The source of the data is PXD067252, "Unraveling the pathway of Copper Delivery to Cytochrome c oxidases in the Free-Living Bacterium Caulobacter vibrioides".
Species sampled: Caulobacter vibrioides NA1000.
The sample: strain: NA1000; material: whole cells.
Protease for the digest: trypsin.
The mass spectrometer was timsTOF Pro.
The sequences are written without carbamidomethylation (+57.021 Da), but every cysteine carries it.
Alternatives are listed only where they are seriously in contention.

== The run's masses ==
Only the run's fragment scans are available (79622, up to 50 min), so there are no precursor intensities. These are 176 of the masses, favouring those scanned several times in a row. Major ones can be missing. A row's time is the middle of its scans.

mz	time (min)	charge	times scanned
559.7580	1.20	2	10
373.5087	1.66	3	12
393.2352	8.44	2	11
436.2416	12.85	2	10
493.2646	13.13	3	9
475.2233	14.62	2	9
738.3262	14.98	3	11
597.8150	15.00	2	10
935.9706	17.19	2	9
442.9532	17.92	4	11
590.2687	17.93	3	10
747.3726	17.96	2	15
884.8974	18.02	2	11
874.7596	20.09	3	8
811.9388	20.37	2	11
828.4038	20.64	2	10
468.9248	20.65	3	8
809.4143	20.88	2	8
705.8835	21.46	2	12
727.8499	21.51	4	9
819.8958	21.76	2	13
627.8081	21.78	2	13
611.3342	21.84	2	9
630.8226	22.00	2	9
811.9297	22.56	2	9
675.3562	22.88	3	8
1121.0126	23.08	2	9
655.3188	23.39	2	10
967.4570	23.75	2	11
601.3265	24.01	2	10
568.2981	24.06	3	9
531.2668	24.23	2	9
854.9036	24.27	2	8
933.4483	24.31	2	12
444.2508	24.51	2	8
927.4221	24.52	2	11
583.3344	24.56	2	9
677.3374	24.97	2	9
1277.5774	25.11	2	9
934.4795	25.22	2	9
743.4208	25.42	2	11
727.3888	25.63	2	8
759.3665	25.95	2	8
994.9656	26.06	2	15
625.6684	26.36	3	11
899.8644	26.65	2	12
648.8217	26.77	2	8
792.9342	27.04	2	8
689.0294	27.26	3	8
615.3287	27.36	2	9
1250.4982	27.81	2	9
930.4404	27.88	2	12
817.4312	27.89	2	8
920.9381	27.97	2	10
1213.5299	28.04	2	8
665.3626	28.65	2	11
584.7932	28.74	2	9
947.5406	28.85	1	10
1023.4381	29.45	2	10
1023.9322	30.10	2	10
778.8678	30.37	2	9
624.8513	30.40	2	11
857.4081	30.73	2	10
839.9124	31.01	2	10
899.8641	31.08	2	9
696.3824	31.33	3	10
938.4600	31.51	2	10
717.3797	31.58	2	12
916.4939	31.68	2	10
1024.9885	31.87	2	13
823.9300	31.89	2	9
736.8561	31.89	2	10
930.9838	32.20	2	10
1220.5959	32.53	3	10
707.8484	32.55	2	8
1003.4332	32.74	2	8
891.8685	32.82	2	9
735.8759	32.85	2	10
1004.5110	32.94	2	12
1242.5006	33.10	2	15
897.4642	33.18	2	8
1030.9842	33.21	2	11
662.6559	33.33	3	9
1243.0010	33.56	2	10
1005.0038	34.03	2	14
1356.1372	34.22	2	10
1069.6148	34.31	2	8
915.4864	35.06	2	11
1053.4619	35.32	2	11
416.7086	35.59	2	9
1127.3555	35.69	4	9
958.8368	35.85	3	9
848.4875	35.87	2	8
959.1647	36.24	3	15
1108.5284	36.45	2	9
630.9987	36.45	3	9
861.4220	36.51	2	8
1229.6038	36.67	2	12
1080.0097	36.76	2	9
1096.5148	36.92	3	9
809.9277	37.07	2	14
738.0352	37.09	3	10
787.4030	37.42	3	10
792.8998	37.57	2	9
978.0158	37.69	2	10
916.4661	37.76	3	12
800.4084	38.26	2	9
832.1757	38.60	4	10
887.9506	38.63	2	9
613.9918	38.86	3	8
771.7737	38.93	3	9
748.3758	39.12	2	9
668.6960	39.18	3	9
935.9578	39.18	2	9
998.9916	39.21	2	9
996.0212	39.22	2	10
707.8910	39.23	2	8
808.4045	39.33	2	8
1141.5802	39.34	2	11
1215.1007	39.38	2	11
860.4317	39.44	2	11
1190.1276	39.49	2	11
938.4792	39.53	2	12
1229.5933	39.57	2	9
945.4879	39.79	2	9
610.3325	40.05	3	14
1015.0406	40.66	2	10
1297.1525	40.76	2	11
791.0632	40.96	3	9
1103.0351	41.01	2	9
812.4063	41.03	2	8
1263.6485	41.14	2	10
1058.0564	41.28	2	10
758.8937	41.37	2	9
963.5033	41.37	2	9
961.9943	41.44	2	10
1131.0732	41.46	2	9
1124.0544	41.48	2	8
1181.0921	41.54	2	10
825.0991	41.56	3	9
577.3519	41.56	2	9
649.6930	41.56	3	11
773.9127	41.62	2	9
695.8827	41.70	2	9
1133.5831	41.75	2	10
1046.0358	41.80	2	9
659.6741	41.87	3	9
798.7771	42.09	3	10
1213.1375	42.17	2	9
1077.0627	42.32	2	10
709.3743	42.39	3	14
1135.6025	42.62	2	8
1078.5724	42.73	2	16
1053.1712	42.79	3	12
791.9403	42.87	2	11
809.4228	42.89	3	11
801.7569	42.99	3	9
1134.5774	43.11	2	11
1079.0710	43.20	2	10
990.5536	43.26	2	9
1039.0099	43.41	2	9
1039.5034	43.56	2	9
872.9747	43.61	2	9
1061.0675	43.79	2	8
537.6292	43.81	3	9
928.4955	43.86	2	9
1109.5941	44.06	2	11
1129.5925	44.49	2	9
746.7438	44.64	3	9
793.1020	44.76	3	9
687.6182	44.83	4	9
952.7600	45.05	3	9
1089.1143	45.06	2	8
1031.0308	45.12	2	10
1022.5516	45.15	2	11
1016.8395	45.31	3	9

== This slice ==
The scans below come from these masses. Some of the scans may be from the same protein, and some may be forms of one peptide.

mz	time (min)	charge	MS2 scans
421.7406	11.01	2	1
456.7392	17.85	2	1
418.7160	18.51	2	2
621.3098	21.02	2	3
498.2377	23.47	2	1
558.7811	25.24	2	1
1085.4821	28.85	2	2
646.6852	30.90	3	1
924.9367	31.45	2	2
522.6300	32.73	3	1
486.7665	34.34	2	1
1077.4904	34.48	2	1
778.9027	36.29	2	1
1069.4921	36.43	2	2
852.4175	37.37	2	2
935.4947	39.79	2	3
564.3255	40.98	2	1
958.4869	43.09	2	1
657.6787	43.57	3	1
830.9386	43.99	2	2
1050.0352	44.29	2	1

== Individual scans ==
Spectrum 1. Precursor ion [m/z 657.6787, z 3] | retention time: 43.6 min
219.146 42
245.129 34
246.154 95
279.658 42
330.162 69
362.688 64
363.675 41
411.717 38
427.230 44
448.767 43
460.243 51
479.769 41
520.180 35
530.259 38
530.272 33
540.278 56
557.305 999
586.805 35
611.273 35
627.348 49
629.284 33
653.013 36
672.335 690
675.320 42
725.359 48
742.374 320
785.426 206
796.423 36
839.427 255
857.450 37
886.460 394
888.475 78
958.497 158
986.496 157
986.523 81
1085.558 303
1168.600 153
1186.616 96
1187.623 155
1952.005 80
Peptide call: EDLRDLPFVTIDPVDAR, high, 99%
Protein: Ribonuclease R (rnr, A0A0H3CAS2)
Ions assigned:
- y5, 557.31
- y6, 672.34
- y8, 886.46
- b6, 742.37
- b9, 1085.56
- b7, 839.43
- y7, 785.43
- a8, 958.50
- b8, 986.50
- b10-H2O, 1168.60
- b10, 1186.62
- y2, 246.15
- a3, 330.16
- b6-H2O++, 362.69
- y5-NH3, 540.28
- y4, 460.24
- b6-NH3, 725.36
- b5-H2O, 611.27
- int. PF, 245.13
- b5, 629.28

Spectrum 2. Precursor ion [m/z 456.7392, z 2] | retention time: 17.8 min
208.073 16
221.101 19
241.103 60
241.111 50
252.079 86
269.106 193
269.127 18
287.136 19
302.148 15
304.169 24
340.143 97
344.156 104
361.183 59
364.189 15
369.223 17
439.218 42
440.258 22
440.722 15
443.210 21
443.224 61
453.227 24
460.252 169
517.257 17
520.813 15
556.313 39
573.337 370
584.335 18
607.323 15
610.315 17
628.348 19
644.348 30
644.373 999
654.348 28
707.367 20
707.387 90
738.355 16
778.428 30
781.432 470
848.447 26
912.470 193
Peptide call: MHALVGER, high, 99%
Protein: Ribonuclease R (rnr, A0A0H3CAS2)
Ions assigned:
- y6, 644.37
- y7, 781.43
- y5, 573.34
- b2, 269.11
- p, 912.47
- y4, 460.25
- y3-NH3, 344.16
- b3, 340.14
- y4-NH3, 443.22
- y3, 361.18
- a2, 241.11
- y5-NH3, 556.31
- b4, 453.23
- y2-NH3, 287.14
- b7, 738.36

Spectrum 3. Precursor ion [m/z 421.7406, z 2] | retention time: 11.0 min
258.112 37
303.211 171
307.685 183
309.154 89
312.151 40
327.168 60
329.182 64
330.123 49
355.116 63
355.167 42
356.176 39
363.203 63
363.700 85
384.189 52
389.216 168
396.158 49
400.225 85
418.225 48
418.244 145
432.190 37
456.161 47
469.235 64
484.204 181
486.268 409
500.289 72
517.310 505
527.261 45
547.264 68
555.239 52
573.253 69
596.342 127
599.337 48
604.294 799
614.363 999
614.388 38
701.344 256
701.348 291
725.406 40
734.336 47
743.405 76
Peptide call: VEPVDRK, high, 99%
Protein: Ribonuclease R (rnr, A0A0H3CAS2)
Ions assigned:
- y5, 614.36
- y4, 517.31
- y5++, 307.69
- y2, 303.21
- y3, 418.24
- y6, 743.41
- y6-H2O++, 363.20

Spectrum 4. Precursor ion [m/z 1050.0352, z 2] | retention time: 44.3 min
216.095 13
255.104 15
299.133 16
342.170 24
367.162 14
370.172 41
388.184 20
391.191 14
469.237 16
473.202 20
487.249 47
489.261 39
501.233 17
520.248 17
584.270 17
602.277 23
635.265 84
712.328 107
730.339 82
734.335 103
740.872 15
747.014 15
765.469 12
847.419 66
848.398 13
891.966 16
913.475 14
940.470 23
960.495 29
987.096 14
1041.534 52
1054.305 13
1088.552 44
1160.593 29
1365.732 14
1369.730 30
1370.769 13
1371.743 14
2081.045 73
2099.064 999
Peptide call: TGASAVDQPLAQLIVDETDR, high, 99%
Protein: histidine kinase (CCNA_01814, A0A0H3C7H1)
Ions assigned:
- p, 2099.06
- b8-H2O, 712.33
- y6, 734.34
- y5, 635.27
- b8, 730.34
- y7, 847.42
- p-NH3++, 1041.53
- b6, 487.25
- y9, 1088.55
- b5-H2O, 370.17
- y12, 1369.73
- y8, 960.50
- b10, 940.47
- b7, 602.28
- b5, 388.18
- b7-H2O, 584.27
- b6-H2O, 469.24
- b4-H2O, 299.13
- y16++, 891.97
- y13-NH3++, 740.87
- b14, 1365.73
- y3, 391.19
- int. GAS, 216.10

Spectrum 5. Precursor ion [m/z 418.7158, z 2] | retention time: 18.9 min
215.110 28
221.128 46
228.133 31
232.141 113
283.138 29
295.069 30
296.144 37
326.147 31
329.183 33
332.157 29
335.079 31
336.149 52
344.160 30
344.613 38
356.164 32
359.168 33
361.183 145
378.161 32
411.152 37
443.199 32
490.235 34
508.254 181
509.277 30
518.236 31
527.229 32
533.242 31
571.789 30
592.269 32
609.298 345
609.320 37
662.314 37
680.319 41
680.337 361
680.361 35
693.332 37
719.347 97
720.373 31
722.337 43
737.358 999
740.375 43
Peptide call: VGATFEGR, high, 99%
Protein: Ribonuclease R (rnr, A0A0H3CAS2)
Ions assigned:
- y7, 737.36
- y6, 680.34
- y5, 609.30
- y4, 508.25
- y3, 361.18
- y2, 232.14
- y7-H2O, 719.35
- b7, 662.31
- b4, 329.18
- y5-NH3, 592.27
- b3, 228.13
- y3-NH3, 344.16
- y6-NH3++, 332.16

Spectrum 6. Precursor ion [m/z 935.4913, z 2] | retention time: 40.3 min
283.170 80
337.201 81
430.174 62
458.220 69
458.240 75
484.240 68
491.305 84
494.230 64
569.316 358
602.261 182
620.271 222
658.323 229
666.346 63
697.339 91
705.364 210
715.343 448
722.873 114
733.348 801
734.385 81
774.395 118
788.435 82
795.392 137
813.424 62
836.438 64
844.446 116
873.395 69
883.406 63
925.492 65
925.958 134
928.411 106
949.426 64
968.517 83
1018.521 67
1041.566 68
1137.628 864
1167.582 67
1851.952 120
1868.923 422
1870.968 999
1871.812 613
Peptide call: GFAEAGSLPPVGVADVVER, low, 60% / anything else, low, 40%
Protein: Ribonuclease R (rnr, A0A0H3CAS2), if the peptide is right
Ions assigned:
- y11, 1137.63
- b8, 733.35
- b8-H2O, 715.34
- y11++, 569.32
- b7, 620.27
- b7-H2O, 602.26
- y8, 844.45
- y9-H2O, 925.49

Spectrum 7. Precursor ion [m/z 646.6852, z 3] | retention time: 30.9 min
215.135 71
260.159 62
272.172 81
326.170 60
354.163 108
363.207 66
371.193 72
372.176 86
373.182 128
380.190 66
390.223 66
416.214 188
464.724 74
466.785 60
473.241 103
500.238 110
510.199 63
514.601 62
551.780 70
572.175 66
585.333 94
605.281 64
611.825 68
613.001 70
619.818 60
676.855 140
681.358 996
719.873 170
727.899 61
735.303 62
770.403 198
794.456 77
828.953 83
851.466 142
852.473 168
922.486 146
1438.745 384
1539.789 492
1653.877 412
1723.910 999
Peptide call: TLALTSLHRDDEAVVAAR, fairly high, 90%
Protein: protein O-GlcNAc transferase (CCNA_03834, A0A0H3CG57)
Ions assigned:
- y16, 1723.91
- y14, 1539.79
- y13, 1438.75
- y14++, 770.40
- y13++, 719.87
- b12++, 676.86
- y9++, 473.24
- y9-NH3++, 464.72
- b2, 215.14
- y17+++, 613.00
- y11++, 619.82
Likely co-fragmented peptide: EEIAGLPPAPDGK [z=2] - b3 372.18, y4 416.21, b5 500.24, y7 681.36, y9 851.47

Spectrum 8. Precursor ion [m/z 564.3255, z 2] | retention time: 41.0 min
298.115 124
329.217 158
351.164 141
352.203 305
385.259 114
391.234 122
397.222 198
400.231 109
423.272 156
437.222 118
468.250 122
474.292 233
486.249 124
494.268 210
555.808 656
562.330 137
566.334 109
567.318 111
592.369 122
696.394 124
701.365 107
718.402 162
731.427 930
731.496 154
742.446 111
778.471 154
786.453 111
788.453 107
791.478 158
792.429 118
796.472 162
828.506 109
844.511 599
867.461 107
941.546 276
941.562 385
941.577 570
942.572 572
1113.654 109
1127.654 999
Peptide call: WPLGLSVEVK, high, 99%
Protein: Ribonuclease R (rnr, A0A0H3CAS2)
Ions assigned:
- y7, 731.43
- p-NH3++, 555.81
- y8, 844.51
- y9, 941.56
- y4, 474.29
- b3, 397.22

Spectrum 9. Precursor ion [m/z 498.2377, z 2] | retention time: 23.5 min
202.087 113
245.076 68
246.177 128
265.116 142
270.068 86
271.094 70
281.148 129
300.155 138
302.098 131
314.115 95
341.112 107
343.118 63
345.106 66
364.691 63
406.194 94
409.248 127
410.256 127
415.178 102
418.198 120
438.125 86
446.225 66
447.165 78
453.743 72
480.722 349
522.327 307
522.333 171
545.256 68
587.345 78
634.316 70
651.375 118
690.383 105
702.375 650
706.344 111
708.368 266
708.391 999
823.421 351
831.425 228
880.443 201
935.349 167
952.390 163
Peptide call: DGDGELYVK, high, 99%
Protein: Ribonuclease R (rnr, A0A0H3CAS2)
Ions assigned:
- y6, 708.39
- y7, 823.42
- y4, 522.33
- y8, 880.44
- int. GEL, 300.16
- int. DGE, 302.10
- y2, 246.18
- y3, 409.25
- y5, 651.38
- y6-H2O, 690.38
- b3-H2O, 270.07
- b4, 345.11

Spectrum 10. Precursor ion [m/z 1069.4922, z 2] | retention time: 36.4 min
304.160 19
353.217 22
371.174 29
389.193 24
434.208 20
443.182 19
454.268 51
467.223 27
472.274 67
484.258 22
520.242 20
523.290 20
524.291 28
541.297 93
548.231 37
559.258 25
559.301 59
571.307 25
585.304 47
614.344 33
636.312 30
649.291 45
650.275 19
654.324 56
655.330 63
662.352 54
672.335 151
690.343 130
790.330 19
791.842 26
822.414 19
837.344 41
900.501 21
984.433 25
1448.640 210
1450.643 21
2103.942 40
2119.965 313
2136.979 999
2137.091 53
Peptide call: AVLSTSMPLGNETGMTDEER, fairly high, 90%
Protein: Cytochrome c domain membrane protein (CCNA_02690, A0A0H3C9R9)
Ions assigned:
- y13, 1448.64
- b7-H2O, 672.34
- b7, 690.34
- b6-H2O, 541.30
- b5, 472.27
- b6, 559.30
- a7, 662.35
- b5-H2O, 454.27
- y5, 649.29
- y7, 837.34
- y4, 548.23
- y18++, 984.43
- b4-H2O, 353.22
- b9, 900.50
- y14++, 790.33
- y2, 304.16

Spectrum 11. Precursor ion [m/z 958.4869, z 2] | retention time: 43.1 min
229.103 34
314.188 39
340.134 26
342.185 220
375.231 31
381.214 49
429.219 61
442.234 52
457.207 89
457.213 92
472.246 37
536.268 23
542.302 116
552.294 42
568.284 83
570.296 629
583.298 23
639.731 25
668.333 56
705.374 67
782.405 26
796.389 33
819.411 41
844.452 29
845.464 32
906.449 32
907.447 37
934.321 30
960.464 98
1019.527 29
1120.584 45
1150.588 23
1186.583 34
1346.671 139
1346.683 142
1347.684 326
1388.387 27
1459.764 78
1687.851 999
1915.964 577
Peptide call: VEPMLPETLSNGLCSLR, high, 99%
Protein: Ribonuclease R (rnr, A0A0H3CAS2)
Ions assigned:
- y15, 1687.85
- b5, 570.30
- p, 1915.96
- int. PML, 342.19
- y12, 1346.67
- a5, 542.30
- b4, 457.21
- int. PMLPE, 568.28
- y13, 1459.76
- y6, 705.37
- a4, 429.22
- y10, 1120.58
- b5-H2O, 552.29
- y7, 819.41
- int. PM, 229.10
- b7, 796.39
- y8, 906.45
- y3, 375.23
- y9, 1019.53

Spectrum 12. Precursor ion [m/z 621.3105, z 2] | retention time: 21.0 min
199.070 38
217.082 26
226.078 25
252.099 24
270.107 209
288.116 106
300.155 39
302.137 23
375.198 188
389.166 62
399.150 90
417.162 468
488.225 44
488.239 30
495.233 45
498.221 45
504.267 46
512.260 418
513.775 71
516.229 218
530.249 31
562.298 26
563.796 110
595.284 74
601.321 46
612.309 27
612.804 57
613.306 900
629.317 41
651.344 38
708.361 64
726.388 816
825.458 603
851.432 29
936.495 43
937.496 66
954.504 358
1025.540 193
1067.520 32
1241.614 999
Peptide call: DTAEVITHAER, high, 99%
Protein: Ribonuclease R (rnr, A0A0H3CAS2)
Ions assigned:
- p, 1241.61
- y5, 613.31
- y6, 726.39
- y7, 825.46
- b4, 417.16
- y4, 512.26
- y8, 954.50
- b5, 516.23
- b3-H2O, 270.11
- y9, 1025.54
- y3, 375.20
- y10++, 563.80
- b3, 288.12
- b4-H2O, 399.15
- y5-H2O, 595.28
- a4, 389.17
- p-NH3++, 612.80
- y9-H2O++, 504.27
- a6, 601.32
- y4-NH3, 495.23
- b5-H2O, 498.22
- y8-H2O, 936.50
- b6, 629.32
- int. AEV, 300.16
- b2-H2O, 199.07
- b10, 1067.52
- a5, 488.24
- p-H2O++, 612.31
- b2, 217.08
- int. TAE, 302.14

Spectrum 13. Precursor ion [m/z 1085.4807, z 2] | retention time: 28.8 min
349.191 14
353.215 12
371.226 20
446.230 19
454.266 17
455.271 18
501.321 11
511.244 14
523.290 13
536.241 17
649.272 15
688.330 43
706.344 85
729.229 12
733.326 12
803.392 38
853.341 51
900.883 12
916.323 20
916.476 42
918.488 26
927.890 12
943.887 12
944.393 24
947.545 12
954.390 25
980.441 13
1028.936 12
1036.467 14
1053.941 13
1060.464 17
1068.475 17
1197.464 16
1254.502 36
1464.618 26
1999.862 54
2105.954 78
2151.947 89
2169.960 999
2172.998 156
Peptide call: AVLSTSM[+15.9949]PLGNETGM[+15.9949]TDEER, high, 99%
Protein: Cytochrome c domain membrane protein (CCNA_02690, A0A0H3C9R9)
Ions assigned:
- p, 2169.96
- b7, 706.34
- y18, 1999.86
- y7, 853.34
- b7-H2O, 688.33
- b9, 916.48
- b8, 803.39
- y11, 1254.50
- y13, 1464.62
- y8, 954.39
- y17++ isotope, 944.39
- b4, 371.23
- b5-H2O, 454.27
- y10, 1197.46
- y5, 649.27
- b4-H2O, 353.22
- y17++, 943.89

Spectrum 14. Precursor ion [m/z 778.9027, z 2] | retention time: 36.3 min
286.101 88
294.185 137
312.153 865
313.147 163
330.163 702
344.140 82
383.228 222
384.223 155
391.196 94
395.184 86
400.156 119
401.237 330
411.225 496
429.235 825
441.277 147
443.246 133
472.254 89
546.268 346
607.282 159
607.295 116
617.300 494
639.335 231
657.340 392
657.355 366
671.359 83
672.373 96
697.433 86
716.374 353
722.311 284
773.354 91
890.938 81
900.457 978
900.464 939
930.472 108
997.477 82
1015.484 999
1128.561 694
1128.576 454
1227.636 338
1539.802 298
Peptide call: ESLVLDPSVAHDFK, high, 99%
Protein: Ribonuclease R (rnr, A0A0H3CAS2)
Ions assigned:
- y9, 1015.48
- y8, 900.46
- b3-H2O, 312.15
- b4, 429.24
- b3, 330.16
- y10, 1128.56
- b4-H2O, 411.23
- y5, 617.30
- b6, 657.34
- y6, 716.37
- y4, 546.27
- y11, 1227.64
- a4, 401.24
- b6-H2O, 639.34
- int. PSVAHD, 607.28
- y2, 294.19
- y3-H2O, 391.20
- y9-H2O, 997.48

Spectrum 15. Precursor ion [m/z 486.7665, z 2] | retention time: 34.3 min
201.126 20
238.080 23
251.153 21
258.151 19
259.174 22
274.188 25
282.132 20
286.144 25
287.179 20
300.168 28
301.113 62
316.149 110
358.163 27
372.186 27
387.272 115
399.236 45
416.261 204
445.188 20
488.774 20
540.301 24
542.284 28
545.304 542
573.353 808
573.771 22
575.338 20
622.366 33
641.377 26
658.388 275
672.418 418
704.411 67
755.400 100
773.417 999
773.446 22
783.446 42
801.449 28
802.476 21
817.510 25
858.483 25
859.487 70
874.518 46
Peptide call: GGGEVWLVR, high, 99%
Protein: Conserved hypothetical secreted protein (CCNA_03780, A0A0H3CD68)
Ions assigned:
- y4, 573.35
- y5, 672.42
- y3, 387.27
- b4, 301.11
- int. VWL, 399.24
- y6-H2O, 783.45
- y7, 858.48
- y2, 274.19
- y4++, 287.18
Likely co-fragmented peptide: SLDLELAGR [z=2] - b3 316.15, y4 416.26, y5 545.30, y6 658.39, y7 773.42

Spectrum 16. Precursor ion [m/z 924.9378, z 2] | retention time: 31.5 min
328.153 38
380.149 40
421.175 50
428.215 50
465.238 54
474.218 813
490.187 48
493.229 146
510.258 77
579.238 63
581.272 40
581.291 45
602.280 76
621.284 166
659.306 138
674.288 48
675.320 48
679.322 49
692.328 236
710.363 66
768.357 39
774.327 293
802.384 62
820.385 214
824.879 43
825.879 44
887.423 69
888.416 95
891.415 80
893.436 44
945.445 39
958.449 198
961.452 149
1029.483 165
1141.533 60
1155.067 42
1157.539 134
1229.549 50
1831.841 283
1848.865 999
Peptide call: LSYEQAQAAIDGQPDDK, high, 99%
Protein: Ribonuclease R (rnr, A0A0H3CAS2)
Ions assigned:
- p, 1848.87
- y4, 474.22
- y7, 774.33
- b6, 692.33
- b7, 820.39
- y9, 958.45
- b5, 621.28
- y10, 1029.48
- b4, 493.23
- y6, 659.31
- y11, 1157.54
- b8, 891.42
- y5, 602.28
- y8, 887.42
- b7-H2O, 802.38
- a4, 465.24
- int. YEQ, 421.18
- y15++, 824.88
- int. SYE, 380.15
- b9-NH3, 945.45

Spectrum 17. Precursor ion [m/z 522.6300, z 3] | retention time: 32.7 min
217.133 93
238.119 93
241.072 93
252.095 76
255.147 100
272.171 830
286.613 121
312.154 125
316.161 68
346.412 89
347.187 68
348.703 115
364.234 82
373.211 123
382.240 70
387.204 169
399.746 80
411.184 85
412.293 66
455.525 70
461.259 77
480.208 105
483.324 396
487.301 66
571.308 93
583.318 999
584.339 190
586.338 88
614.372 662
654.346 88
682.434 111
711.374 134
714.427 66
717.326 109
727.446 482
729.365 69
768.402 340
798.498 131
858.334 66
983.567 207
Peptide call: KIVAAMLAGQPVDPR, high, 99%
Protein: Cytochrome c domain membrane protein (CCNA_02690, A0A0H3C9R9)
Ions assigned:
- y5, 583.32
- y2, 272.17
- b6, 614.37
- b7, 727.45
- b5, 483.32
- y7, 768.40
- b10, 983.57
- y3, 387.20
- y6, 711.37
- b8, 798.50
- int. PVD, 312.15
- y2-NH3, 255.15
- y13-NH3++, 654.35
- b7++, 364.23
- b8++, 399.75
- y6-H2O++, 347.19
- b4, 412.29

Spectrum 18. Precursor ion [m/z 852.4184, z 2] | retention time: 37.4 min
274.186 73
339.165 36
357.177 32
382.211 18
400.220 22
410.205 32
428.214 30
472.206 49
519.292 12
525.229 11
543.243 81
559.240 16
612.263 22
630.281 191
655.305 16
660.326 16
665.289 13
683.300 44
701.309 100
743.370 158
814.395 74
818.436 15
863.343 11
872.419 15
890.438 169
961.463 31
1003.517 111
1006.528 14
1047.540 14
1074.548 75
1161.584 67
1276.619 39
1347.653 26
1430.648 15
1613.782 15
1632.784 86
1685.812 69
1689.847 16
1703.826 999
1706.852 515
Peptide call: none found

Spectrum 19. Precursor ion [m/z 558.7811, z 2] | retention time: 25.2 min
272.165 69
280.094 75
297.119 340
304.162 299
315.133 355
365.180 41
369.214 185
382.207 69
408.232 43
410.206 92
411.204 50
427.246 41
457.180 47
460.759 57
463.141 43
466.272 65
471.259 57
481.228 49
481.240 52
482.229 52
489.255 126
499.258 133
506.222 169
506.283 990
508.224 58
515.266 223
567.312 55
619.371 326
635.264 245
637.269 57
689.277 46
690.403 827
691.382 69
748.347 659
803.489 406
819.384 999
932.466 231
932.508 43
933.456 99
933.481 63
Peptide call: SPLAIESDER, high, 99%
Protein: Ribonuclease R (rnr, A0A0H3CAS2)
Ions assigned:
- y7, 819.38
- y6, 748.35
- y2, 304.16
- y5, 635.26
- y8, 932.47
- y9++, 515.27
- b4, 369.21
- y4, 506.22
Likely co-fragmented peptide: EGQIAIPHPR [z=2] - b3 315.13, y4 506.28, y5 619.37, y6 690.40, y7 803.49

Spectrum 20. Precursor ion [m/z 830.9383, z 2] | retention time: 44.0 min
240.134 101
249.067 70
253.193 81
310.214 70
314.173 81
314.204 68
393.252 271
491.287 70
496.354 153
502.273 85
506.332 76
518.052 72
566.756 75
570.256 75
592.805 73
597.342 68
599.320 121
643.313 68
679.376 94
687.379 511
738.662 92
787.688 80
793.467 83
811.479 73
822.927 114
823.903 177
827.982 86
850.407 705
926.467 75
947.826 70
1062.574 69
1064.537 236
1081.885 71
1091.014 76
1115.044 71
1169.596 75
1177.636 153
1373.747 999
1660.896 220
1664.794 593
Peptide call: MGVPVLTLPGESFASR, fairly high, 90%
Protein: protein O-GlcNAc transferase (CCNA_03834, A0A0H3CG57)
Ions assigned:
- y13, 1373.75
- y8, 850.41
- y13++, 687.38
- y10, 1064.54
- y11, 1177.64
- b8-H2O, 793.47
- b8, 811.48
- int. PVL, 310.21
- b6, 597.34

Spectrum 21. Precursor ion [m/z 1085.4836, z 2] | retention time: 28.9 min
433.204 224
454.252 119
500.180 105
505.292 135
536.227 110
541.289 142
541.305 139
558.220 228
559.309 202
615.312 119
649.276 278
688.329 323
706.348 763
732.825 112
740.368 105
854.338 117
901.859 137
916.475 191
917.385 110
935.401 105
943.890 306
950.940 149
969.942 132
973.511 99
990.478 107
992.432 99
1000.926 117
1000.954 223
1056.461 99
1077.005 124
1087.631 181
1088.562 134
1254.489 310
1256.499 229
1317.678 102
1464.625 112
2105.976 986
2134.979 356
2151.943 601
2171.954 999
Same precursor as scan 13 and at about the same time. The peaks in common include scan 13's b7, b9, y5, y11, y13 and y17++.
Peptide call: AVLSTSM[+15.9949]PLGNETGM[+15.9949]TDEER, fairly high, 90%
Protein: Cytochrome c domain membrane protein (CCNA_02690, A0A0H3C9R9)
Ions assigned:
- b7, 706.35
- b7-H2O, 688.33
- y11, 1254.49
- y17++, 943.89
- y5, 649.28
- y3, 433.20
- b6, 559.31
- b9, 916.48
- b6-H2O, 541.31
- y13++, 732.83
- y13, 1464.63
- b10, 973.51

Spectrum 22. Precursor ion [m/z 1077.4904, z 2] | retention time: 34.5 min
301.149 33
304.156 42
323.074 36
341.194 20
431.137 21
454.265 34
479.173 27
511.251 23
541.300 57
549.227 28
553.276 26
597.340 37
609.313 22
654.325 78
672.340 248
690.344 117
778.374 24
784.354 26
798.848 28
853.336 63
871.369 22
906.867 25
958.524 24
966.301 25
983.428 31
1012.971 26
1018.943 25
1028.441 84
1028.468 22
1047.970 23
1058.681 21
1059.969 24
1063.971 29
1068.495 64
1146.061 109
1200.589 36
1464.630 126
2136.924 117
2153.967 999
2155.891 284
Compared with scan 10, this peptide measures about 16.00 Da heavier. The peaks in common include scan 10's b7 and y2. Moved by the same mass: that scan's y7 to 853.34, y13 to 1464.63.
Peptide call: AVLSTSMPLGNETGM[+15.9949]TDEER, low, 60% / anything else, low, 40%
Protein: Cytochrome c domain membrane protein (CCNA_02690, A0A0H3C9R9), if the peptide is right
Ions assigned:
- p, 2153.97
- b7-H2O, 672.34
- y13, 1464.63
- b7, 690.34
- p-H2O++, 1068.50
- y7, 853.34
- b6-H2O, 541.30
- y2, 304.16
- b12, 1200.59
- b5-H2O, 454.27
- y18-H2O++, 983.43
- int. PLGNE, 511.25

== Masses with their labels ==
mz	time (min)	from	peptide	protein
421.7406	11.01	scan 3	VEPVDRK	rnr
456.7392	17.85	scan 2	MHALVGER	rnr
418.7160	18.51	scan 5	VGATFEGR	rnr
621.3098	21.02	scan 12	DTAEVITHAER	rnr
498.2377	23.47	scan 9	DGDGELYVK	rnr
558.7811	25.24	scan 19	SPLAIESDER	rnr
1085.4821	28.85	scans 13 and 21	AVLSTSM[+15.9949]PLGNETGM[+15.9949]TDEER	Cytochrome c domain membrane protein (A0A0H3C9R9)
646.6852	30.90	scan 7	TLALTSLHRDDEAVVAAR	protein O-GlcNAc transferase (A0A0H3CG57)
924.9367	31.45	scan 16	LSYEQAQAAIDGQPDDK	rnr
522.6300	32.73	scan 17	KIVAAMLAGQPVDPR	Cytochrome c domain membrane protein (A0A0H3C9R9)
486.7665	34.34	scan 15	GGGEVWLVR	Conserved hypothetical secreted protein (A0A0H3CD68)
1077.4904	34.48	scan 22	AVLSTSMPLGNETGM[+15.9949]TDEER (uncertain)	Cytochrome c domain membrane protein (A0A0H3C9R9), if the peptide is right
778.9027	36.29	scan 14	ESLVLDPSVAHDFK	rnr
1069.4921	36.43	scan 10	AVLSTSMPLGNETGMTDEER	Cytochrome c domain membrane protein (A0A0H3C9R9)
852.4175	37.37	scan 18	no label	-
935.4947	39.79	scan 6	GFAEAGSLPPVGVADVVER (uncertain)	rnr, if the peptide is right
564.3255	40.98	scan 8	WPLGLSVEVK	rnr
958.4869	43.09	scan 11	VEPMLPETLSNGLCSLR	rnr
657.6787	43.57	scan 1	EDLRDLPFVTIDPVDAR	rnr
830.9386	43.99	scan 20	MGVPVLTLPGESFASR	protein O-GlcNAc transferase (A0A0H3CG57)
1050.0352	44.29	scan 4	TGASAVDQPLAQLIVDETDR	histidine kinase (A0A0H3C7H1)

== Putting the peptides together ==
- Scans 1, 2, 3, 5, 8, 9, 11, 12, 14, 16 and 19: 11 peptides of Ribonuclease R (rnr, A0A0H3CAS2). These scans cover residues 92-100, 171-177, 180-193, 263-279, 335-351, 387-403, 430-439, 607-617, 639-646, 684-691 and 696-705 of its 760 residues. Scan 6 may belong here too.
- Scans 7 and 20: 2 peptides of protein O-GlcNAc transferase (CCNA_03834, A0A0H3CG57). These scans cover residues 74-91 and 513-528 of its 596 residues.
- Scans 10, 13, 17 and 21: 2 peptides of Cytochrome c domain membrane protein (CCNA_02690, A0A0H3C9R9). These scans cover residues 200-214 and 362-381 of its 395 residues. Scan 22 may belong here too.